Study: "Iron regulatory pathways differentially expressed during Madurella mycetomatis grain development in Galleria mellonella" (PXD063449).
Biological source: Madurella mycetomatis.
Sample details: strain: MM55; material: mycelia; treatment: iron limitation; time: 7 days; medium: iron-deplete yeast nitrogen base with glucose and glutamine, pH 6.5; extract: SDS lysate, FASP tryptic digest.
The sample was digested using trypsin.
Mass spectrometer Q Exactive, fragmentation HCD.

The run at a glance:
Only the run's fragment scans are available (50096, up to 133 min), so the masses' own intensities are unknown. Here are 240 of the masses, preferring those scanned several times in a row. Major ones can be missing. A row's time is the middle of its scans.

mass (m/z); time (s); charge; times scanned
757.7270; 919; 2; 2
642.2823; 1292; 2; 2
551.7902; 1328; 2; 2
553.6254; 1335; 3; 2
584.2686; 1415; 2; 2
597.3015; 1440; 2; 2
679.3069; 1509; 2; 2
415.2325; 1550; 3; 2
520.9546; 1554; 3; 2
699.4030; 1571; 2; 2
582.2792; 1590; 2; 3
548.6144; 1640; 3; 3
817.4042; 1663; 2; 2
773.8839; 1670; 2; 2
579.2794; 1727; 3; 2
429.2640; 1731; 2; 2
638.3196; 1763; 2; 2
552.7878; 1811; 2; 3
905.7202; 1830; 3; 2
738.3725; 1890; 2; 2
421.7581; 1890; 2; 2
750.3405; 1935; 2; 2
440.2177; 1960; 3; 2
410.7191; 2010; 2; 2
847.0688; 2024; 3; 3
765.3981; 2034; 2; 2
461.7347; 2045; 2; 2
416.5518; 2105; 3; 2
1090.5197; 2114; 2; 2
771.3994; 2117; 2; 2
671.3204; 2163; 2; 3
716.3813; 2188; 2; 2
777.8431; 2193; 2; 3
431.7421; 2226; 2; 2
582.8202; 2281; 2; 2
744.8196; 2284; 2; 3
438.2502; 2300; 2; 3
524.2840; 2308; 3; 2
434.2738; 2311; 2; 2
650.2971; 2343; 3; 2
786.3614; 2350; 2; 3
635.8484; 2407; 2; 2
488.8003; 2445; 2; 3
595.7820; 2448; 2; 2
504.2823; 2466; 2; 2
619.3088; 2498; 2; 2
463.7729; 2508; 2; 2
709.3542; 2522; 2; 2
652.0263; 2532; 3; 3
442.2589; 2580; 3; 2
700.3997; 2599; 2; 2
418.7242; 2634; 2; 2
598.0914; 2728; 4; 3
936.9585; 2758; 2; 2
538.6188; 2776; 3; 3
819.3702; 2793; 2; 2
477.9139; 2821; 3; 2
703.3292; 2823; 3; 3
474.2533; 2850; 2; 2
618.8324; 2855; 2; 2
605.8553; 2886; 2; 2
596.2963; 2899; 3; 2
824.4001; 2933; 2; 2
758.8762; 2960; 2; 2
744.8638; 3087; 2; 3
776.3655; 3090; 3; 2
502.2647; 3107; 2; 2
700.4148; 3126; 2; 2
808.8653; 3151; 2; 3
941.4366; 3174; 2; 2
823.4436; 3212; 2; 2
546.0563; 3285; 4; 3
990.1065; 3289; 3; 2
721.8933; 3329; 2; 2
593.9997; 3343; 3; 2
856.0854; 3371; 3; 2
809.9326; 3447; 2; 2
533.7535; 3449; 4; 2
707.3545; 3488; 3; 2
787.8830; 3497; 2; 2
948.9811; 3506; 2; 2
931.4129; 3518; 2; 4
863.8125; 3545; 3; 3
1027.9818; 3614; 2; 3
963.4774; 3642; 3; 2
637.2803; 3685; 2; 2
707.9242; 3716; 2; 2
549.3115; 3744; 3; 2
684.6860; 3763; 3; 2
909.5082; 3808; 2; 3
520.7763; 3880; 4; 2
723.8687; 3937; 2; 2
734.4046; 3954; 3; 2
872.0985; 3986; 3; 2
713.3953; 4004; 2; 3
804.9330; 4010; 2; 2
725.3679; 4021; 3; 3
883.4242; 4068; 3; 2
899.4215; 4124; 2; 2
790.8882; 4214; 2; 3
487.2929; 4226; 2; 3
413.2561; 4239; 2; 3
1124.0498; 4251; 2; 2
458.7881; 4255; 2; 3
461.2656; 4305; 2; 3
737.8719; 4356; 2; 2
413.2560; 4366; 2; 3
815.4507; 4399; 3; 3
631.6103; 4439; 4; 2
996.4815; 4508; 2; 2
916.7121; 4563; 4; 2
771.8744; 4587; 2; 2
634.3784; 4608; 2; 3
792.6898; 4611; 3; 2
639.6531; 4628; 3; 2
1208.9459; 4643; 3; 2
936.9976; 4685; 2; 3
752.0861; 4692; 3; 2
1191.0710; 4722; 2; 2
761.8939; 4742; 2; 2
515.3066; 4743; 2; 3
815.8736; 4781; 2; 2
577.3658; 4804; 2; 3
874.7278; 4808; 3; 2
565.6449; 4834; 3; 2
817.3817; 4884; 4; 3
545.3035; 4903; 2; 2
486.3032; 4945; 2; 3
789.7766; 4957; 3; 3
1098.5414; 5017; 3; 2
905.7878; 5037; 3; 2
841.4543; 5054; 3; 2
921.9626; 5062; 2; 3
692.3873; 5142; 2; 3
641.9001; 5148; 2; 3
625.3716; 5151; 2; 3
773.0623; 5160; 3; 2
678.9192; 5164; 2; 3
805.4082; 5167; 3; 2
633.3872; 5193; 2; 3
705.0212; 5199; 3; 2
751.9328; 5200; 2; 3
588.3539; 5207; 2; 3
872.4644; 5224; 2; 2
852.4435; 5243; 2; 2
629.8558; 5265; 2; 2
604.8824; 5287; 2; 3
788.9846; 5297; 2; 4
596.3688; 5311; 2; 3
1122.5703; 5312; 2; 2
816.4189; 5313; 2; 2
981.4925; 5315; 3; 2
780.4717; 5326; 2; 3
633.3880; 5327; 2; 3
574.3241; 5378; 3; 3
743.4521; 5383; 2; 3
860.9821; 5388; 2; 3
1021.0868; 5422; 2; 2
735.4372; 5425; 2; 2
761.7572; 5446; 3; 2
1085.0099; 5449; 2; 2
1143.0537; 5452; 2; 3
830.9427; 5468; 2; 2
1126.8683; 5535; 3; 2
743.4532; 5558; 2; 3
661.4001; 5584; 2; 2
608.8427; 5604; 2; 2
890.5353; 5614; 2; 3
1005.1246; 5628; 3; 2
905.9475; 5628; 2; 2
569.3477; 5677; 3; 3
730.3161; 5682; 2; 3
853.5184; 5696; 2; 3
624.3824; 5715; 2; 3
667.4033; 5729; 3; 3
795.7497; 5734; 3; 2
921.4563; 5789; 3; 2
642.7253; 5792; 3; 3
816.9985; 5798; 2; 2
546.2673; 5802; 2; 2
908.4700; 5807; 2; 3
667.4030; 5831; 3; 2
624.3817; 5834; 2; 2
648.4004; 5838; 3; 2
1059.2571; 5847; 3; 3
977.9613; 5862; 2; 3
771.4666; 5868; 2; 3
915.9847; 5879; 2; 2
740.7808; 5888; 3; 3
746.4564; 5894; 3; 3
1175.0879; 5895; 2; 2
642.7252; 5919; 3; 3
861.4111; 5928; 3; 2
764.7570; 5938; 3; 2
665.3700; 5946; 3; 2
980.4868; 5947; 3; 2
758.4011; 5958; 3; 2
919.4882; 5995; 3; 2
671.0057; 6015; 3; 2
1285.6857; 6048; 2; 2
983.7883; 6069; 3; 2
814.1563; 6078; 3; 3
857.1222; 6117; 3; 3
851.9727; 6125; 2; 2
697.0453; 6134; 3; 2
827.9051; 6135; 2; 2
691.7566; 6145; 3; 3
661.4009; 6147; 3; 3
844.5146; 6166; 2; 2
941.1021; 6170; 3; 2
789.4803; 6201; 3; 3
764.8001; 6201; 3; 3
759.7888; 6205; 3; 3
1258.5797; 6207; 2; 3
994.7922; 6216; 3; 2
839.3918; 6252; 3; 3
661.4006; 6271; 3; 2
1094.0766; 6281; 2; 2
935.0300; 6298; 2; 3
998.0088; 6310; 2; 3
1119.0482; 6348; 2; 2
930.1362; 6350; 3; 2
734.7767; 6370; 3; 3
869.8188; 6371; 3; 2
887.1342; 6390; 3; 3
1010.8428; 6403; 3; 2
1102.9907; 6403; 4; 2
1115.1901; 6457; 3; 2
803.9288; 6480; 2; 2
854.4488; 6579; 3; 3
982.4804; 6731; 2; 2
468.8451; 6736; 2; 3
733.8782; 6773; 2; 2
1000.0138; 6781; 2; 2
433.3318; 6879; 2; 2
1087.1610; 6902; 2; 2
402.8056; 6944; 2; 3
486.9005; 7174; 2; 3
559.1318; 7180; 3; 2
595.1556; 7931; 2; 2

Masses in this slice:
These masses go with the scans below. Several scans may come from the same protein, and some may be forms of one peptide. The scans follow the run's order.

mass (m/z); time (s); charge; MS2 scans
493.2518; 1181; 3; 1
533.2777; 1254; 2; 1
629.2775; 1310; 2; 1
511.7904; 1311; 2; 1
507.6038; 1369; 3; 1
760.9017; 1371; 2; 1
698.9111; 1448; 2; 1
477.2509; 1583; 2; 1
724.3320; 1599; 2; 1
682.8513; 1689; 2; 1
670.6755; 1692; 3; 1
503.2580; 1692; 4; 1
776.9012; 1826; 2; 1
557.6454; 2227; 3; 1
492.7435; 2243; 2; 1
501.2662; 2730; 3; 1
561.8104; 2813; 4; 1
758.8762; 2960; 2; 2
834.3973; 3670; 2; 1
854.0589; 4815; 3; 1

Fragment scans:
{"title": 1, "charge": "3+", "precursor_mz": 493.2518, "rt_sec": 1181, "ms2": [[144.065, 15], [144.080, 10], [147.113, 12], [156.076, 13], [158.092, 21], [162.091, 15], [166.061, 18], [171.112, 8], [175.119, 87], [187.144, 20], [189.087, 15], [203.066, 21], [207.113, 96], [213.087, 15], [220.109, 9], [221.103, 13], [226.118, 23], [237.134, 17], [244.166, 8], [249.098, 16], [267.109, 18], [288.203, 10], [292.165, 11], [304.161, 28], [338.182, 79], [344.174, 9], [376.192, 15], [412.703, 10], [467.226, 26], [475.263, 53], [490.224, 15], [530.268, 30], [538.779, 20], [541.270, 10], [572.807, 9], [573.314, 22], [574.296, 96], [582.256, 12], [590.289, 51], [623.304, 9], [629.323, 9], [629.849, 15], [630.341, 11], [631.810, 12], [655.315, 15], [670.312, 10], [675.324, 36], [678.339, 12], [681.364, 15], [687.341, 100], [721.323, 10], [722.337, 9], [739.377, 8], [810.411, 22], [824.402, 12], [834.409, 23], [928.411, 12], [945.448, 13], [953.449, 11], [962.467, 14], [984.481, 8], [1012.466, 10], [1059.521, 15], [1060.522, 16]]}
Proposed sequence: KSDAPQLRDEYR
Conf.: very high, 99%
Next best: nothing close
Protein: non-specific serine/threonine protein kinase (MMYC01_208878, A0A175VTR5)
Fragment ions: 158.09 y1-NH3, 175.12 y1, 338.18 y2, 467.23 y3, 530.27 y8-NH3(2+), 538.78 y8(2+), 574.30 y9(2+), 582.26 y4, 623.30 y10-NH3(2+), 631.81 y10(2+), 675.32 y11(2+), 721.32 y5-NH3, 739.38 p(2+), 834.41 y6-NH3, 962.47 y7-NH3, 1059.52 y8-NH3, 1060.52 y8-NH3 13C

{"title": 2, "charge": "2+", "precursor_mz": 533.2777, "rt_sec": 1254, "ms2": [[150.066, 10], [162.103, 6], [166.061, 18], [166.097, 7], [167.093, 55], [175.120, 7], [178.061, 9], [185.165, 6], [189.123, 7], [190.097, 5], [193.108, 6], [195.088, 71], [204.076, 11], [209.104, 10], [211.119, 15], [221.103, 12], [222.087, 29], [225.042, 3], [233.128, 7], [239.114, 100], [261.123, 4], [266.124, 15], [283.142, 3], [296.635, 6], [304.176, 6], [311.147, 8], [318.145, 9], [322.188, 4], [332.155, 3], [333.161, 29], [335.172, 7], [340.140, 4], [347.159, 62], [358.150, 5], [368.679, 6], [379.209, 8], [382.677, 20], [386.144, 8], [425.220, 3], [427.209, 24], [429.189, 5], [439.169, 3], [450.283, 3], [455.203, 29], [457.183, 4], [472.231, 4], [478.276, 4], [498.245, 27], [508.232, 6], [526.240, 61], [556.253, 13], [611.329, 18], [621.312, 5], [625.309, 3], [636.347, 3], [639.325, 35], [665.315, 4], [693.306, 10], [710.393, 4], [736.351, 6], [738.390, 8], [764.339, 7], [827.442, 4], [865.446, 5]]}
Proposed sequence: THPYGHALVA
Conf.: high, 95%
Next best: nothing close
Protein: 60S ribosomal protein L27 (MMYC01_205423, A0A175W1R3)
Fragment ions: 189.12 y2, 211.12 a2, 221.10 b2-H2O, 239.11 b2, 266.12 int GHA, 318.15 int PYG, 322.19 int HAL, 347.16 b6(2+), 358.15 int YGH, 379.21 int GHAL, 382.68 b7(2+), 429.19 int YGHA, 455.20 int HPYG, 526.24 int PYGHA, 556.25 b5, 639.33 int PYGHAL, 665.32 a6, 693.31 b6, 736.35 a7, 764.34 b7, 827.44 y8

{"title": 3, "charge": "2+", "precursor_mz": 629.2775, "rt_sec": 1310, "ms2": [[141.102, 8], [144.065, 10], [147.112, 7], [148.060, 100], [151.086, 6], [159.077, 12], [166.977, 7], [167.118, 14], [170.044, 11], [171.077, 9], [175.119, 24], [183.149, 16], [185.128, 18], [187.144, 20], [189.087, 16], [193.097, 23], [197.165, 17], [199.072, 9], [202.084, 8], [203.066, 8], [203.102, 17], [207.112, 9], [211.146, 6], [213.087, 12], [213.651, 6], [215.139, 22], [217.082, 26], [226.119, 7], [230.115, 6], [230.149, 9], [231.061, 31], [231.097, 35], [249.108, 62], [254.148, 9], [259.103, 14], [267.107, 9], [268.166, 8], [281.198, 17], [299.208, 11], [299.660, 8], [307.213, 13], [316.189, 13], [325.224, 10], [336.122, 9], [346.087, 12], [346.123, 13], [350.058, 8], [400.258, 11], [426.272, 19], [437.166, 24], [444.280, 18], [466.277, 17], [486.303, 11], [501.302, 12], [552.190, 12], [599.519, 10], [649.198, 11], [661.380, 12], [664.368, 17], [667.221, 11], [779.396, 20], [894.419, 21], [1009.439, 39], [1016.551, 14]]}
Proposed sequence: KTLTGYDDDTE
Conf.: very high, 99%
Next best: nothing close
Protein: NADH-ubiquinone oxidoreductase 9.5 kDa subunit (MMYC01_210261, A0A175VPC0)
Fragment ions: 148.06 y1, 230.15 b2, 231.10 y2-H2O, 249.11 y2, 316.19 int TLT, 325.22 b3-H2O, 346.09 int DDD, 346.12 y3-H2O, 426.27 b4-H2O, 437.17 int TGYD, 444.28 b4, 501.30 b5, 664.37 b6, 779.40 b7, 894.42 b8, 1009.44 b9

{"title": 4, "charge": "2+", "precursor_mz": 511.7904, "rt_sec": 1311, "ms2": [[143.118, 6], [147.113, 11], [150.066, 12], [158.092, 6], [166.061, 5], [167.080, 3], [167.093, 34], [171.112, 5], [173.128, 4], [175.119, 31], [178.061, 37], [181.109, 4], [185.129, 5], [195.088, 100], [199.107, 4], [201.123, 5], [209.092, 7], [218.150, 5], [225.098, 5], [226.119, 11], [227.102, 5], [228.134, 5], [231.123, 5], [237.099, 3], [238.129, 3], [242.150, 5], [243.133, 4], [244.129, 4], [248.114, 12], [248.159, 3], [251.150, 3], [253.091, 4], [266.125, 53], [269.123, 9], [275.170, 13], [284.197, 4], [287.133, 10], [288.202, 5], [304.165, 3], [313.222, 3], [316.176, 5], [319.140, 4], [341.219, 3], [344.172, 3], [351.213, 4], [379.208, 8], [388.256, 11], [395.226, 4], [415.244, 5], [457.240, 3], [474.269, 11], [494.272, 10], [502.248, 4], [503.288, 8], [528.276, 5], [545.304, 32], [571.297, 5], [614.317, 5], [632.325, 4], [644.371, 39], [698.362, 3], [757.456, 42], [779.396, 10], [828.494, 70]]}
Proposed sequence: GHALVAGIER
Conf.: very high, 99%
Next best: nothing close
Protein: 60S ribosomal protein L27 (MMYC01_205423, A0A175W1R3)
Fragment ions: 143.12 int VA-CO, 158.09 y1-NH3, 167.09 a2, 171.11 int VA, 175.12 y1, 185.13 int AL, 195.09 b2, 228.13 int VAG, 238.13 a3, 242.15 int AGI, 243.13 int IE, 248.11 b3-H2O, 266.13 b3, 284.20 int ALV, 287.13 y2-NH3, 304.17 y2, 341.22 int LVAG, 351.21 a4, 379.21 b4, 457.24 y4-NH3, 474.27 y4, 528.28 y5-NH3, 545.30 y5, 644.37 y6, 757.46 y7, 828.49 y8

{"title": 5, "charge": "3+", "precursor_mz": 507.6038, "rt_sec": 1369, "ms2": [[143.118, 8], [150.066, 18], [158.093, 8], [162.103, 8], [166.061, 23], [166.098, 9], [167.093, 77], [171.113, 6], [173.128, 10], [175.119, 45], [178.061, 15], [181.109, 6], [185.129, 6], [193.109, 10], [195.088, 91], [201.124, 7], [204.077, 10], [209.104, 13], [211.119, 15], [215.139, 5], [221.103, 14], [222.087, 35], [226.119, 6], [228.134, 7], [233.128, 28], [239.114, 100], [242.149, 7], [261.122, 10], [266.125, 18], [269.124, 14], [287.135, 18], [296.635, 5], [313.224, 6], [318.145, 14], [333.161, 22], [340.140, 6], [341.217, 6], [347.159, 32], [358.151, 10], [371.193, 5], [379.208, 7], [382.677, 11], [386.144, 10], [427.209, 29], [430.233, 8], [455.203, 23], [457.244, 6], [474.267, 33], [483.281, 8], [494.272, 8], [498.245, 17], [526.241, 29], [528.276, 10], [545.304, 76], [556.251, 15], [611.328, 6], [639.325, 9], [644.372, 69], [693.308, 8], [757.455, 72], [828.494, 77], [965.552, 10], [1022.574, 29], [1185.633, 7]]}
Compared with scan 2, this peptide measures about 455.25 Da heavier. Recurring here: scan 2's b2, b5, b6, b6(2+) and b7(2+). Shifted by that mass: scan 2's y2 to 644.37 (y6 here).
Proposed sequence: THPYGHALVAGIER
Conf.: very high, 99%
Next best: nothing close
Protein: 60S ribosomal protein L27 (MMYC01_205423, A0A175W1R3)
Fragment ions: 143.12 int VA-CO, 158.09 y1-NH3, 167.09 int GH-CO, 171.11 int VA, 175.12 y1, 181.11 int HA-CO, 185.13 int AL, 195.09 int GH, 209.10 int HA, 211.12 a2, 221.10 b2-H2O, 228.13 int VAG, 233.13 int PY-CO, 239.11 b2, 242.15 int AGI, 261.12 int PY, 266.13 int GHA, 287.14 y2-NH3, 318.15 int PYG, 341.22 int LVAG, 347.16 b6(2+), 358.15 int YGH, 371.19 int AGIE, 379.21 int GHAL, 382.68 b7(2+), 455.20 int HPYG, 457.24 y4-NH3, 474.27 y4, 483.28 y9(2+), 526.24 int PYGHA, 528.28 y5-NH3, 545.30 y5, 556.25 b5, 639.33 int PYGHAL, 644.37 y6, 693.31 b6, 757.46 y7, 828.49 y8, 965.55 y9, 1022.57 y10, 1185.63 y11

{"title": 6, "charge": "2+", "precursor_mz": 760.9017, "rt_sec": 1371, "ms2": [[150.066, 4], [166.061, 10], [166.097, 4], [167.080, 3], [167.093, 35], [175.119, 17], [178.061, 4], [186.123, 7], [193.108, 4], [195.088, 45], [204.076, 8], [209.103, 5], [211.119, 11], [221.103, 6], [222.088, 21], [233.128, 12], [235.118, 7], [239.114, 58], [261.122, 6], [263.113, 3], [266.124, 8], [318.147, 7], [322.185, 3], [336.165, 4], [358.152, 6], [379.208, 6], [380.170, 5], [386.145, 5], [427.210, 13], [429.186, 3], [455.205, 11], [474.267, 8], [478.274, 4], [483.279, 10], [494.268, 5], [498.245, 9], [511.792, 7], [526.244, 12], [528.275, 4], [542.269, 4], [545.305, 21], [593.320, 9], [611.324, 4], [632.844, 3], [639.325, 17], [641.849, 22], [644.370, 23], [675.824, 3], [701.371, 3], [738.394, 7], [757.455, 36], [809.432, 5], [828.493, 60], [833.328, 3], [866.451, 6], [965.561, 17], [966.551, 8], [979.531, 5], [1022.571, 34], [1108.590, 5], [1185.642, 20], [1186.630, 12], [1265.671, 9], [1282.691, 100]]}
The same neutral mass as scan 5, in a different charge state and at about the same time. Recurring here: that scan's y5, y6, y7, y8, y9, y9(2+), y10 and y11.
Proposed sequence: THPYGHALVAGIER
Conf.: very high, 99%
Next best: nothing close
Protein: 60S ribosomal protein L27 (MMYC01_205423, A0A175W1R3)
Fragment ions: 167.09 int GH-CO, 175.12 y1, 195.09 int GH, 209.10 int HA, 211.12 a2, 221.10 b2-H2O, 233.13 int PY-CO, 235.12 int HP, 239.11 b2, 261.12 int PY, 266.12 int GHA, 318.15 int PYG, 322.19 int HAL, 336.17 b3, 358.15 int YGH, 379.21 int GHAL, 429.19 int YGHA, 455.21 int HPYG, 474.27 y4, 483.28 y9(2+), 511.79 y10(2+), 526.24 int PYGHA, 528.28 y5-NH3, 545.31 y5, 593.32 y11(2+), 632.84 y12-H2O(2+), 639.33 int PYGHAL, 641.85 y12(2+), 644.37 y6, 701.37 y13-H2O(2+), 757.46 y7, 828.49 y8, 965.56 y9, 1022.57 y10, 1185.64 y11, 1265.67 y12-NH3, 1282.69 y12

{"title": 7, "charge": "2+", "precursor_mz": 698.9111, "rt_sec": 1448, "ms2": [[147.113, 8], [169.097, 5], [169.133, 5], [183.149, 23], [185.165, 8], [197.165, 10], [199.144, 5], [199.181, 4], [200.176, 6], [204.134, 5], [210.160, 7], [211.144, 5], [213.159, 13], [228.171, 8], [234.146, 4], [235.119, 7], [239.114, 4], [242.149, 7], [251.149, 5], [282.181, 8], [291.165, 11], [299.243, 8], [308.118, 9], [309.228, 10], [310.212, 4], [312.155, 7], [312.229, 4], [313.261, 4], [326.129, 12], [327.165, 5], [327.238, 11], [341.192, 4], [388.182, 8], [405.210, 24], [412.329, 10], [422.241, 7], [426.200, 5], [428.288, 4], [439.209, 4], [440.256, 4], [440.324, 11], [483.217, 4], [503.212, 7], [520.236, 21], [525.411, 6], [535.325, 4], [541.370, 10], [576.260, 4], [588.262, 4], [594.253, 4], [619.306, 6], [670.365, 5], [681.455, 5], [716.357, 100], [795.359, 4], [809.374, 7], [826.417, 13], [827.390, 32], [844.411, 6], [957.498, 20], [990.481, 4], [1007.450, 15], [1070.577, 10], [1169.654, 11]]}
Proposed sequence: KVVIIQPVDNGSK
Conf.: very high, 99%
Next best: nothing close
Protein: 60S ribosomal protein L27 (MMYC01_205423, A0A175W1R3)
Fragment ions: 147.11 y1, 185.17 int VI-CO, 199.14 int VV, 200.18 a2, 210.16 b2-H2O, 211.14 b2-NH3, 213.16 int VI, 228.17 b2, 234.15 y2, 242.15 int IQ, 291.17 y3, 299.24 a3, 309.23 b3-H2O, 310.21 b3-NH3, 312.16 int PVD, 312.23 int VVI, 327.24 b3, 388.18 y4-NH3, 405.21 y4, 412.33 a4, 426.20 int PVDN, 440.32 b4, 483.22 int PVDNG, 503.21 y5-NH3, 520.24 y5, 619.31 y6, 681.46 b6, 716.36 y7, 826.42 y8-H2O, 827.39 y8-NH3, 844.41 y8, 957.50 y9, 1070.58 y10, 1169.65 y11

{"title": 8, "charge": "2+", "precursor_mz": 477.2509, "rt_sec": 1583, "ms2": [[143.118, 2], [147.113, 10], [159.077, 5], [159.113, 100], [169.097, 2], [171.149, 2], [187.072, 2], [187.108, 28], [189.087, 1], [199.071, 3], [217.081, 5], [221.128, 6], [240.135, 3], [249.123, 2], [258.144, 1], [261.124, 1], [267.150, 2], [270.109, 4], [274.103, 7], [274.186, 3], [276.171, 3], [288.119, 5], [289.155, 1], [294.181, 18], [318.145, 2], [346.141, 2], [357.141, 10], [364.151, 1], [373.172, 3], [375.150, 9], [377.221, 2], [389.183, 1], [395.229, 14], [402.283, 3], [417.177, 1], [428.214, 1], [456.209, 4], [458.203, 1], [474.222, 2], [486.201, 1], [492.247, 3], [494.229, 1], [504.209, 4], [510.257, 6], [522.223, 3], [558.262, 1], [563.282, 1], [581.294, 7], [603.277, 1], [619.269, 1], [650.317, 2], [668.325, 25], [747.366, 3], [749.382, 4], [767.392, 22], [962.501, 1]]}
Proposed sequence: SVVSADTFK
Conf.: very high, 99%
Next best: nothing close
Protein: 60S ribosomal protein L27 (MMYC01_205423, A0A175W1R3)
Fragment ions: 147.11 y1, 159.08 int SA, 159.11 a2, 169.10 b2-H2O, 187.07 int AD, 187.11 b2, 189.09 int DT-CO, 199.07 int DT-H2O, 217.08 int DT, 221.13 int TF-CO, 240.14 int VSA-H2O, 249.12 int TF, 258.14 int VSA, 270.11 int ADT-H2O, 274.10 int SAD, 276.17 y2-H2O, 288.12 int ADT, 294.18 y2, 346.14 int DTF-H2O, 364.15 int DTF, 373.17 int VSAD, 375.15 int SADT, 377.22 y3-H2O, 395.23 y3, 492.25 y4-H2O, 510.26 y4, 563.28 y5-H2O, 581.29 y5, 650.32 y6-H2O, 668.33 y6, 749.38 y7-H2O, 767.39 y7

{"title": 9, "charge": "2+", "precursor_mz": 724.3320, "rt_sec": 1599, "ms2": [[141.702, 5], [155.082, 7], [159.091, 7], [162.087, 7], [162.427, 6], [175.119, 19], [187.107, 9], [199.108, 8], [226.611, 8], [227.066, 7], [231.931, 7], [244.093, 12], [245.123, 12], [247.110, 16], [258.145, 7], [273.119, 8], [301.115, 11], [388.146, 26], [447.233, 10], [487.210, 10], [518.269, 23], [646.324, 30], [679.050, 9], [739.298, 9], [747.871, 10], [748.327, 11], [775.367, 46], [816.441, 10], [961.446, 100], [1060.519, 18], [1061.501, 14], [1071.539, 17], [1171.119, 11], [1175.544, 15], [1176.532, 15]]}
Proposed sequence: SGQDVWEQAGQSR
Conf.: very high, 99%
Next best: nothing close
Protein: Uncharacterized protein (MMYC01_202722, A0A175WDG8)
Fragment ions: 159.09 immonium W, 175.12 y1, 244.09 int QD, 245.12 a3, 273.12 b3, 301.12 int GQD, 388.15 b4, 447.23 y4, 487.21 b5, 518.27 y5, 646.32 y6, 775.37 y7, 961.45 y8, 1060.52 y9, 1175.54 y10

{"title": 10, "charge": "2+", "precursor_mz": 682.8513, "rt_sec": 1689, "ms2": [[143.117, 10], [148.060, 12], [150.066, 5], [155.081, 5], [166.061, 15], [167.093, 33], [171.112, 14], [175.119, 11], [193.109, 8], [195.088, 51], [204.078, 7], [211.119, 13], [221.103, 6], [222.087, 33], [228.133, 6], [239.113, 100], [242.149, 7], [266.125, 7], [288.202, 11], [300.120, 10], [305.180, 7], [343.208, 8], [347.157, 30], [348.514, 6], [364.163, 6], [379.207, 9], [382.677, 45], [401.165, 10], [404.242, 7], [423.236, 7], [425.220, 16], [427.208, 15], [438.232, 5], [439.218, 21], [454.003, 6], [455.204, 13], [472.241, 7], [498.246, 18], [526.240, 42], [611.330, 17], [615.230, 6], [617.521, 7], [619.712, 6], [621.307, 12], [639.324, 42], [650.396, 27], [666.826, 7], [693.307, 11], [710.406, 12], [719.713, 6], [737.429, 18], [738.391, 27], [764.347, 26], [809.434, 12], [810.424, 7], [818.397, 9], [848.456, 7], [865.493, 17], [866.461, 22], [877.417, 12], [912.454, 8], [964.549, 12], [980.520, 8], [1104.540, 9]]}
Against scan 5, this peptide measures about 156.10 Da lighter. Shared peaks include that scan's b2, b6, b6(2+) and b7(2+). Shifted by that mass: scan 5's y10 to 866.46 (y9 here).
Proposed sequence: THPYGHALVAGIE
Conf.: very high, 99%
Next best: nothing close
Protein: 60S ribosomal protein L27 (MMYC01_205423, A0A175W1R3)
Fragment ions: 148.06 y1, 211.12 a2, 221.10 b2-H2O, 228.13 int VAG, 239.11 b2, 242.15 int AGI, 266.13 int GHA, 347.16 b6(2+), 379.21 int GHAL, 382.68 b7(2+), 439.22 b8(2+), 455.20 int HPYG, 526.24 int PYGHA, 639.32 int PYGHAL, 693.31 b6, 764.35 b7, 848.46 y9-H2O, 866.46 y9, 877.42 b8, 1104.54 b11

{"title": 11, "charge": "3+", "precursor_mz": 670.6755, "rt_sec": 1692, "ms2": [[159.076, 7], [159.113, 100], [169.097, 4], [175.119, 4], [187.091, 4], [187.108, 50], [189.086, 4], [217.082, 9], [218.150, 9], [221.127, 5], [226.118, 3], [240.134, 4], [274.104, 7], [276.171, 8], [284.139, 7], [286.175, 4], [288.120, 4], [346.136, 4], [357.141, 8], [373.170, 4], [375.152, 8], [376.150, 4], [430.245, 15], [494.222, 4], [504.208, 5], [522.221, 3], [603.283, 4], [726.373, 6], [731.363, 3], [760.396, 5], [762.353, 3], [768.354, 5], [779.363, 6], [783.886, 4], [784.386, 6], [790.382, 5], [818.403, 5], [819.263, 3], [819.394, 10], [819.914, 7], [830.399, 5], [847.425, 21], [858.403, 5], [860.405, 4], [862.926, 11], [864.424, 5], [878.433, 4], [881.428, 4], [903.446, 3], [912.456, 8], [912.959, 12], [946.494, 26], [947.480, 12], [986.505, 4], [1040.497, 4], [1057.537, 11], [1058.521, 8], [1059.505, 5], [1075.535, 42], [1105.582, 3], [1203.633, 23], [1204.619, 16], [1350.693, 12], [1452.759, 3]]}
Against scan 8, this peptide measures about 1056.52 Da heavier. Recurring here: that scan's b2. Moved by the same mass: scan 8's y1 to 1203.63 (y10 here), y2 to 1350.69 (y11 here).
Proposed sequence: SVVSADTFKEVSQREEAK
Conf.: very high, 99%
Next best: nothing close
Protein: 60S ribosomal protein L27 (MMYC01_205423, A0A175W1R3)
Fragment ions: 159.08 int SA, 159.11 a2, 169.10 b2-H2O, 187.11 b2, 189.09 int DT-CO, 217.08 int DT, 218.15 y2, 274.10 int SAD, 276.17 int FK, 286.18 b3, 288.12 int ADT, 373.17 int VSAD, 375.15 int SADT, 726.37 y12(2+), 760.40 y6, 783.89 y13(2+), 784.39 y13(2+) 13C, 830.40 y7-NH3, 847.43 y7, 862.93 y15(2+), 903.45 y16-H2O(2+), 912.46 y16(2+), 912.96 y16(2+) 13C, 946.49 y8, 1057.54 y9-H2O, 1058.52 y9-NH3, 1075.54 y9, 1203.63 y10, 1350.69 y11

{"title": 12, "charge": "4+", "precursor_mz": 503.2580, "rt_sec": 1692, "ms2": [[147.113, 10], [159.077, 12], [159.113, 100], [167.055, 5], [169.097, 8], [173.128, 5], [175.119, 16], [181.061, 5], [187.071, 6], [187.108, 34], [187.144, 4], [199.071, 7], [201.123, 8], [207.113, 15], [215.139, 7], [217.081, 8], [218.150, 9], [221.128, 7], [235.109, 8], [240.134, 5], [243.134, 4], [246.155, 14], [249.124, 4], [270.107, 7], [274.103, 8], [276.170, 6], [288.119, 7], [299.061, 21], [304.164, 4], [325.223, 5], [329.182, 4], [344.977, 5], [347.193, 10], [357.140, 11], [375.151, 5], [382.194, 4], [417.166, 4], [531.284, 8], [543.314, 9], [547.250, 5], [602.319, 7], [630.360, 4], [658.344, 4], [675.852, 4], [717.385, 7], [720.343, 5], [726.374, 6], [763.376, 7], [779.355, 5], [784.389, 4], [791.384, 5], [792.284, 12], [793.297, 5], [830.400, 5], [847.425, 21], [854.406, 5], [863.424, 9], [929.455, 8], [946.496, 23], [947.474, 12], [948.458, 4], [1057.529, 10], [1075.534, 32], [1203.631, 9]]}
Same neutral mass as scan 11, in a different charge state and at about the same time. Shared peaks include scan 11's b2, y2, y7, y8, y9, y10 and y12(2+).
Proposed sequence: SVVSADTFKEVSQREEAK
Conf.: very high, 99%
Next best: nothing close
Protein: 60S ribosomal protein L27 (MMYC01_205423, A0A175W1R3)
Fragment ions: 147.11 y1, 159.08 int SA, 159.11 a2, 169.10 b2-H2O, 187.07 int AD, 187.11 b2, 199.07 int DT-H2O, 201.12 y2-NH3, 217.08 int DT, 218.15 y2, 221.13 int TF-CO, 249.12 int TF, 270.11 int ADT-H2O, 274.10 int SAD, 276.17 int FK, 288.12 int ADT, 329.18 y3-H2O, 347.19 y3, 375.15 int SADT, 602.32 y10(2+), 675.85 y11(2+), 726.37 y12(2+), 830.40 y7-NH3, 847.43 y7, 854.41 y15-NH3(2+), 946.50 y8, 1057.53 y9-H2O, 1075.53 y9, 1203.63 y10

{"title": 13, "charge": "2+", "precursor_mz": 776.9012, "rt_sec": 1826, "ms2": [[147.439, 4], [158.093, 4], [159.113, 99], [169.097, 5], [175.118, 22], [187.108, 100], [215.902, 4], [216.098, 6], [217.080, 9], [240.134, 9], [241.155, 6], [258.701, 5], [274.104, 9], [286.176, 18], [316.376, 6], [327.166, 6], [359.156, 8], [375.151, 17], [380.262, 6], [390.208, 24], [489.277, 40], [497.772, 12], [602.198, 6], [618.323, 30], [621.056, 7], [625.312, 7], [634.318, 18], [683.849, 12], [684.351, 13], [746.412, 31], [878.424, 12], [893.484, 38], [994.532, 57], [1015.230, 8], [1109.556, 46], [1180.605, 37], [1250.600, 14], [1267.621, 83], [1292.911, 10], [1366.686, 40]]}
Relative to scan 12, this peptide measures about 457.22 Da lighter. The peaks in common include scan 12's b2. Shifted by that mass, divided by the ion's charge: that scan's y7 to 390.21 (y3 here), y8 to 489.28 (y4 here), y9 to 618.32 (y5 here), y10 to 746.41 (y6 here), y12(2+) to 497.77 (y8(2+) here).
Proposed sequence: SVVSADTFKEVSQR
Conf.: very high, 99%
Next best: nothing close
Protein: 60S ribosomal protein L27 (MMYC01_205423, A0A175W1R3)
Fragment ions: 158.09 y1-NH3, 159.11 a2, 169.10 b2-H2O, 175.12 y1, 187.11 b2, 216.10 int SQ, 217.08 int DT, 274.10 int SAD, 286.18 b3, 375.15 int SADT, 390.21 y3, 489.28 y4, 497.77 y8(2+), 618.32 y5, 625.31 y11-H2O(2+), 634.32 y11(2+), 683.85 y12(2+), 684.35 y12(2+) 13C, 746.41 y6, 893.48 y7, 994.53 y8, 1109.56 y9, 1180.61 y10, 1250.60 y11-NH3, 1267.62 y11, 1366.69 y12

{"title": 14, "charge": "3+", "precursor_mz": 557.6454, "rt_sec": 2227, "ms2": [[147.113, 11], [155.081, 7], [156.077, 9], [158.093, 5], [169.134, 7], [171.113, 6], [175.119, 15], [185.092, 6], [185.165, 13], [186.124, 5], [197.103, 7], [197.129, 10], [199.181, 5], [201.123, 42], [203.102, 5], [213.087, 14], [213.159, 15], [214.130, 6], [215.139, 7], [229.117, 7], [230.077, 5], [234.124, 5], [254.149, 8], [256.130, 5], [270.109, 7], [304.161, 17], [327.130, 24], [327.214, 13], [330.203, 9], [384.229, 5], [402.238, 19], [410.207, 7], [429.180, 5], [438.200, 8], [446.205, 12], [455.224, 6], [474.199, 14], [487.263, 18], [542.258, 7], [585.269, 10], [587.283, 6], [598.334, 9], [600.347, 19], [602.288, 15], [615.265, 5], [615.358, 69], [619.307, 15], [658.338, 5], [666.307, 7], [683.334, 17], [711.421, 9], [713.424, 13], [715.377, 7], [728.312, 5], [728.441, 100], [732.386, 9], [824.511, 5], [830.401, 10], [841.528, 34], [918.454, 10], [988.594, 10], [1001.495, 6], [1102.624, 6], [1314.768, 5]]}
Proposed sequence: DIKPDNFLIGRPGTK
Conf.: very high, 98%
Next best: nothing close
Protein: non-specific serine/threonine protein kinase (MMYC01_208878, A0A175VTR5)
Fragment ions: 147.11 y1, 155.08 int PG, 171.11 int IG, 185.09 int PD-CO, 201.12 a2, 213.09 int PD, 214.13 int GR, 229.12 b2, 230.08 int DN, 256.13 int PGT, 327.13 int PDN, 327.21 int IGR, 384.23 y4-H2O, 402.24 y4, 455.22 int KPDN, 474.20 int PDNF, 587.28 int PDNFL, 598.33 y6-NH3, 615.36 y6, 666.31 b6-NH3, 683.33 b6, 711.42 y7-NH3, 728.44 y7, 824.51 y8-NH3, 830.40 b7, 841.53 y8, 988.59 y9, 1102.62 y10

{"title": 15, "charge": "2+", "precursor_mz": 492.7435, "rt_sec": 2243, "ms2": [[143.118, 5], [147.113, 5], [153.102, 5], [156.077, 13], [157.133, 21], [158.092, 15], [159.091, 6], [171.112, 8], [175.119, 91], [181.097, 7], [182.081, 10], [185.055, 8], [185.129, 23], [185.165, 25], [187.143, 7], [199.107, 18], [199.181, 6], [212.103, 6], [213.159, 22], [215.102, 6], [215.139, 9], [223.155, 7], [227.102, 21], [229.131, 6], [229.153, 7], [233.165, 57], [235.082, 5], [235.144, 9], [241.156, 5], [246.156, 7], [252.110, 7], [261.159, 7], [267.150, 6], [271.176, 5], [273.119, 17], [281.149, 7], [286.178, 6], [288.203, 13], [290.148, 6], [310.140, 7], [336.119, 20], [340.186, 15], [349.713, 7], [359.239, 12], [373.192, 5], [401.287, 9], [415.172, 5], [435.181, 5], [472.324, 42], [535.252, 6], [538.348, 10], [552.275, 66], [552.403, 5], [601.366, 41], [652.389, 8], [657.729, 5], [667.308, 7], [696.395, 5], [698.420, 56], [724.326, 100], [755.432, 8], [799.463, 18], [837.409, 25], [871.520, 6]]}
Proposed sequence: FLGDYVDR
Conf.: very high, 99%
Next best: nothing close
Protein: Serine/threonine-protein phosphatase (MMYC01_208200, A0A175VXF3)
Fragment ions: 158.09 y1-NH3, 175.12 y1, 233.17 a2, 261.16 b2, 273.12 y2-NH3, 290.15 y2, 336.12 int GDY, 535.25 y4-NH3, 552.28 y4, 667.31 y5, 724.33 y6, 837.41 y7

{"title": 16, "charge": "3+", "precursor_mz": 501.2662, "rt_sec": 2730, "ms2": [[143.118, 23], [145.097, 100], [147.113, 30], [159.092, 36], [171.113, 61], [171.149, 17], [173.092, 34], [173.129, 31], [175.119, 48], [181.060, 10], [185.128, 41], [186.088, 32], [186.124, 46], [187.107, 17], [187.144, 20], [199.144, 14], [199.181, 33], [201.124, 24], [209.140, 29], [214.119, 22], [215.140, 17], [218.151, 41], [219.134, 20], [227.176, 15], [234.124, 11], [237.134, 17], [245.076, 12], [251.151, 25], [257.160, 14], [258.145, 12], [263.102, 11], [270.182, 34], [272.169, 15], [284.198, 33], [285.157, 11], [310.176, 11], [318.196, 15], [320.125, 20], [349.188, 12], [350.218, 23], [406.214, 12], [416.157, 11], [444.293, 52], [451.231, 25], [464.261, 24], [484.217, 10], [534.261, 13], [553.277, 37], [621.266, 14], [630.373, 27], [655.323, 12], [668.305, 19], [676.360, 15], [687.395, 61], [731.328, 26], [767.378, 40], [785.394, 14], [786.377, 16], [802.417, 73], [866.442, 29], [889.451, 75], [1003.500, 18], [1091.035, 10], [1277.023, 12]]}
Proposed sequence: TANVIHVVDFGMAK
Conf.: very high, 99%
Next best: nothing close
Protein: non-specific serine/threonine protein kinase (MMYC01_208878, A0A175VTR5)
Fragment ions: 145.10 a2, 147.11 y1, 173.09 b2, 201.12 y2-NH3, 218.15 y2, 285.16 int ANV, 320.13 int DFG, 349.19 y3, 350.22 int VIH, 406.21 y4, 451.23 int HVVD, 464.26 int NVIH, 553.28 y5, 668.31 y6, 767.38 y7, 866.44 y8, 1003.50 y9

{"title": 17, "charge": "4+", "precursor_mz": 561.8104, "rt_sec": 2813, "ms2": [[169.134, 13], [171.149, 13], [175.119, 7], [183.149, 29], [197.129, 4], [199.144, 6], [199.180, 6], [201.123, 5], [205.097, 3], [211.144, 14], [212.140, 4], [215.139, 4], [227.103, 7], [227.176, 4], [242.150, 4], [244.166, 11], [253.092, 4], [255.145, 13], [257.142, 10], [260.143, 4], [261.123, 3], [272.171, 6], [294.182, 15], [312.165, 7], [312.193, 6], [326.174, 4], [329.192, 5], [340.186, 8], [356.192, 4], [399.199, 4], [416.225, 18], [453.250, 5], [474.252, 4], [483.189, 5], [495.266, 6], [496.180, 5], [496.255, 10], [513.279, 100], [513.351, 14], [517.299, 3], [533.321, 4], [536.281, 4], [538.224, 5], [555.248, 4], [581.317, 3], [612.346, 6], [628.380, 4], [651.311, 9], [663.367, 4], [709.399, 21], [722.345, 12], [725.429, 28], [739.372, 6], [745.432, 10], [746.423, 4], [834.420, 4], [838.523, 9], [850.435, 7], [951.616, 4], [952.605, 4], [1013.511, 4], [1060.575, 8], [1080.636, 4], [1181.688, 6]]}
Proposed sequence: LLGDHDAKPIPLTYPVPSGPR picked at isotope +1
Conf.: very high, 99%
Next best: nothing close
Protein: NADH-ubiquinone oxidoreductase 9.5 kDa subunit (MMYC01_210261, A0A175VPC0)
Fragment ions: 169.13 int PV-CO, 175.12 y1, 183.15 int PI-CO, 197.13 int PV, 199.18 a2, 211.14 int PI, 215.14 int LT, 227.18 b2, 253.09 int DH, 255.15 y2-NH3, 257.14 y5(2+), 261.12 int YP, 272.17 y2, 294.18 int PVP, 312.17 y3-NH3, 312.19 int PLT, 329.19 y3, 399.20 y4-NH3, 416.23 y4, 474.25 b9(2+), 495.27 y5-H2O, 496.26 y5-NH3, 513.28 y5, 536.28 b5, 612.35 y6, 651.31 b6, 709.40 y7, 722.35 b7, 850.44 b8, 1060.58 b10

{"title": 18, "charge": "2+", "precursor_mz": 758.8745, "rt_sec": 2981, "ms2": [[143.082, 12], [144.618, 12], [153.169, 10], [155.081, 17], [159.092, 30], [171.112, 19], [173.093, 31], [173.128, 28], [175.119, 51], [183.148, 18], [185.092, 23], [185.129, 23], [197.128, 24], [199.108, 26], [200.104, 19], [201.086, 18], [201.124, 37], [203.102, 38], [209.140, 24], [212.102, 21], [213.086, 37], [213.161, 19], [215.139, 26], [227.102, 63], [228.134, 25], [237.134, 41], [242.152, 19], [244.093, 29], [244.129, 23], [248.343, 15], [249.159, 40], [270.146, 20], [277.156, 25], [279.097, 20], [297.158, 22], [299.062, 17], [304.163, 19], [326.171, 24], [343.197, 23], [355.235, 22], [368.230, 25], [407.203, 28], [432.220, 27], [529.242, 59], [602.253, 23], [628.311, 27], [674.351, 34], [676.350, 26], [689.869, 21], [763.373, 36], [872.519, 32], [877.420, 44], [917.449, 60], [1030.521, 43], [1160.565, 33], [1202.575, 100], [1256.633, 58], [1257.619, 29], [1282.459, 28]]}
Proposed sequence: GGLSPDLNSMEQIR
Conf.: high, 90%
Next best: nothing close
Protein: Serine/threonine-protein phosphatase (MMYC01_208200, A0A175VXF3)
Fragment ions: 175.12 y1, 228.13 b3, 297.16 b4-H2O, 676.35 y5, 763.37 y6, 877.42 y7, 1202.58 y10

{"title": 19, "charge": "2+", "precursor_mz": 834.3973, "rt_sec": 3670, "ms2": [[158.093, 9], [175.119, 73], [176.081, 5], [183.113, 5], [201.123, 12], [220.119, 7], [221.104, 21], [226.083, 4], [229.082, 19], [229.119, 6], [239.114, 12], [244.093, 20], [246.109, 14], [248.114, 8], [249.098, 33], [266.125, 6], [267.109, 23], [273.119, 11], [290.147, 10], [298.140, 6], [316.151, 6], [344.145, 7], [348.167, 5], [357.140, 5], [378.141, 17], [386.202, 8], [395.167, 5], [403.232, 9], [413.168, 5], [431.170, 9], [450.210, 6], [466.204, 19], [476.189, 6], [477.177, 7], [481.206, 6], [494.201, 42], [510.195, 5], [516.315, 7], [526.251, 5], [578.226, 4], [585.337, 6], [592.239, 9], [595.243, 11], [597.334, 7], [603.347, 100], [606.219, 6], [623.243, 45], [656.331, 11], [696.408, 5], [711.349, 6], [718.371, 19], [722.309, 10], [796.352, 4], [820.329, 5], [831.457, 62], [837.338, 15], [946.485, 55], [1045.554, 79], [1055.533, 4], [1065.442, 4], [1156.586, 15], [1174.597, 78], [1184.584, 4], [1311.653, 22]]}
Proposed sequence: (ac)-ADQHEVDLDSIIDR
Conf.: very high, 99%
Next best: nothing close
Protein: Serine/threonine-protein phosphatase (MMYC01_208200, A0A175VXF3)
Fragment ions: 158.09 y1-NH3, 175.12 y1, 183.11 int SI-H2O, 201.12 int SI, 229.08 b2, 229.12 int EV, 239.11 int HE-CO, 244.09 int DQ, 249.10 int HE-H2O, 266.13 int QH, 267.11 int HE, 273.12 y2-NH3, 290.15 y2, 298.14 int LDS-H2O, 316.15 int LDS, 344.15 int EVD, 357.14 b3, 386.20 y3-NH3, 395.17 int QHE, 403.23 y3, 466.20 a4, 476.19 b4-H2O, 477.18 b4-NH3, 481.21 int HEVD, 494.20 b4, 510.20 int DQHE, 516.32 y4, 585.34 y5-H2O, 595.24 a5, 603.35 y5, 606.22 b5-NH3, 623.24 b5, 656.33 y11(2+), 711.35 y12-H2O(2+), 718.37 y6, 722.31 b6, 831.46 y7, 837.34 b7, 946.49 y8, 1045.55 y9, 1065.44 b9, 1156.59 y10-H2O, 1174.60 y10, 1311.65 y11

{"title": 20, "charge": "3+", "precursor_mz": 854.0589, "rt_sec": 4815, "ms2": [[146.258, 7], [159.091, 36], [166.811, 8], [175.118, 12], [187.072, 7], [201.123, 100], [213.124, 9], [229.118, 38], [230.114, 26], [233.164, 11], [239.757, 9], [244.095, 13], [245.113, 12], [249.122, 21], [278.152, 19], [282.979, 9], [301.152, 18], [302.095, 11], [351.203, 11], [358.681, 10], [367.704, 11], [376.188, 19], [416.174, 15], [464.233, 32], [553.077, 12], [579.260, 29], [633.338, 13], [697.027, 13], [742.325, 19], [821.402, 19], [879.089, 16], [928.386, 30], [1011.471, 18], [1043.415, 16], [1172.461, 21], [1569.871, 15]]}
Proposed sequence: DLFTQALKEEGGVEDGEYDWMK
Conf.: high, 90%
Next best: nothing close
Protein: non-specific serine/threonine protein kinase (MMYC01_208878, A0A175VTR5)
Fragment ions: 159.09 immonium W, 187.07 int EG, 201.12 a2, 229.12 b2, 230.11 int TQ, 244.10 int EGG, 249.12 int FT, 278.15 y2, 301.15 int TQA, 376.19 b3, 464.23 y3, 579.26 y4, 742.33 y5, 928.39 y7, 1043.42 y8, 1172.46 y9

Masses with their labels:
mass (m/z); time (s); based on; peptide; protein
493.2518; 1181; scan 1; KSDAPQLRDEYR; non-specific serine/threonine protein kinase (A0A175VTR5)
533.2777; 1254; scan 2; THPYGHALVA; 60S ribosomal protein L27 (A0A175W1R3)
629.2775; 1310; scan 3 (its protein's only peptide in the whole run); KTLTGYDDDTE; NADH-ubiquinone oxidoreductase 9.5 kDa subunit (A0A175VPC0) (rests on one peptide)
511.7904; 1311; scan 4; GHALVAGIER; 60S ribosomal protein L27 (A0A175W1R3)
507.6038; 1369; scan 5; THPYGHALVAGIER; 60S ribosomal protein L27 (A0A175W1R3)
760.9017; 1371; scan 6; THPYGHALVAGIER; 60S ribosomal protein L27 (A0A175W1R3)
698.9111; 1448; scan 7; KVVIIQPVDNGSK; 60S ribosomal protein L27 (A0A175W1R3)
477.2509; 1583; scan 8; SVVSADTFK; 60S ribosomal protein L27 (A0A175W1R3)
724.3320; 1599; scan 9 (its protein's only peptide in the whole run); SGQDVWEQAGQSR; Uncharacterized protein (A0A175WDG8) (rests on one peptide)
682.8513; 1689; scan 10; THPYGHALVAGIE; 60S ribosomal protein L27 (A0A175W1R3)
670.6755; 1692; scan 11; SVVSADTFKEVSQREEAK; 60S ribosomal protein L27 (A0A175W1R3)
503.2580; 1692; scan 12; SVVSADTFKEVSQREEAK; 60S ribosomal protein L27 (A0A175W1R3)
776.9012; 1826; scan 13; SVVSADTFKEVSQR; 60S ribosomal protein L27 (A0A175W1R3)
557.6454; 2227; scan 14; DIKPDNFLIGRPGTK; non-specific serine/threonine protein kinase (A0A175VTR5)
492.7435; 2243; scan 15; FLGDYVDR; Serine/threonine-protein phosphatase (A0A175VXF3)
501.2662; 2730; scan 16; TANVIHVVDFGMAK; non-specific serine/threonine protein kinase (A0A175VTR5)
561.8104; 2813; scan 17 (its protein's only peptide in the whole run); LLGDHDAKPIPLTYPVPSGPR picked at isotope +1; NADH-ubiquinone oxidoreductase 9.5 kDa subunit (A0A175VPC0) (rests on one peptide)
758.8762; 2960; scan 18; GGLSPDLNSMEQIR; Serine/threonine-protein phosphatase (A0A175VXF3)
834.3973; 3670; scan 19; (ac)-ADQHEVDLDSIIDR; Serine/threonine-protein phosphatase (A0A175VXF3)
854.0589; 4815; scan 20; DLFTQALKEEGGVEDGEYDWMK; non-specific serine/threonine protein kinase (A0A175VTR5)

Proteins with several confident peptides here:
- Scans 1, 14, 16 and 20: 4 peptides of non-specific serine/threonine protein kinase (MMYC01_208878, A0A175VTR5). These scans cover residues 47-58, 132-160 and 277-298 of its 445 residues.
- Scans 2, 4, 5, 6, 7, 8, 10, 11, 12 and 13: 8 peptides of 60S ribosomal protein L27 (MMYC01_205423, A0A175W1R3). These scans cover residues 21-47 and 93-110 of its 135 residues.
- Scans 3 and 17: 2 peptides of NADH-ubiquinone oxidoreductase 9.5 kDa subunit (MMYC01_210261, A0A175VPC0). These scans cover residues 49-80 of its 80 residues.
- Scans 15, 18 and 19: 3 peptides of Serine/threonine-protein phosphatase (MMYC01_208200, A0A175VXF3). These scans cover residues 2-15, 89-96 and 174-187 of its 324 residues.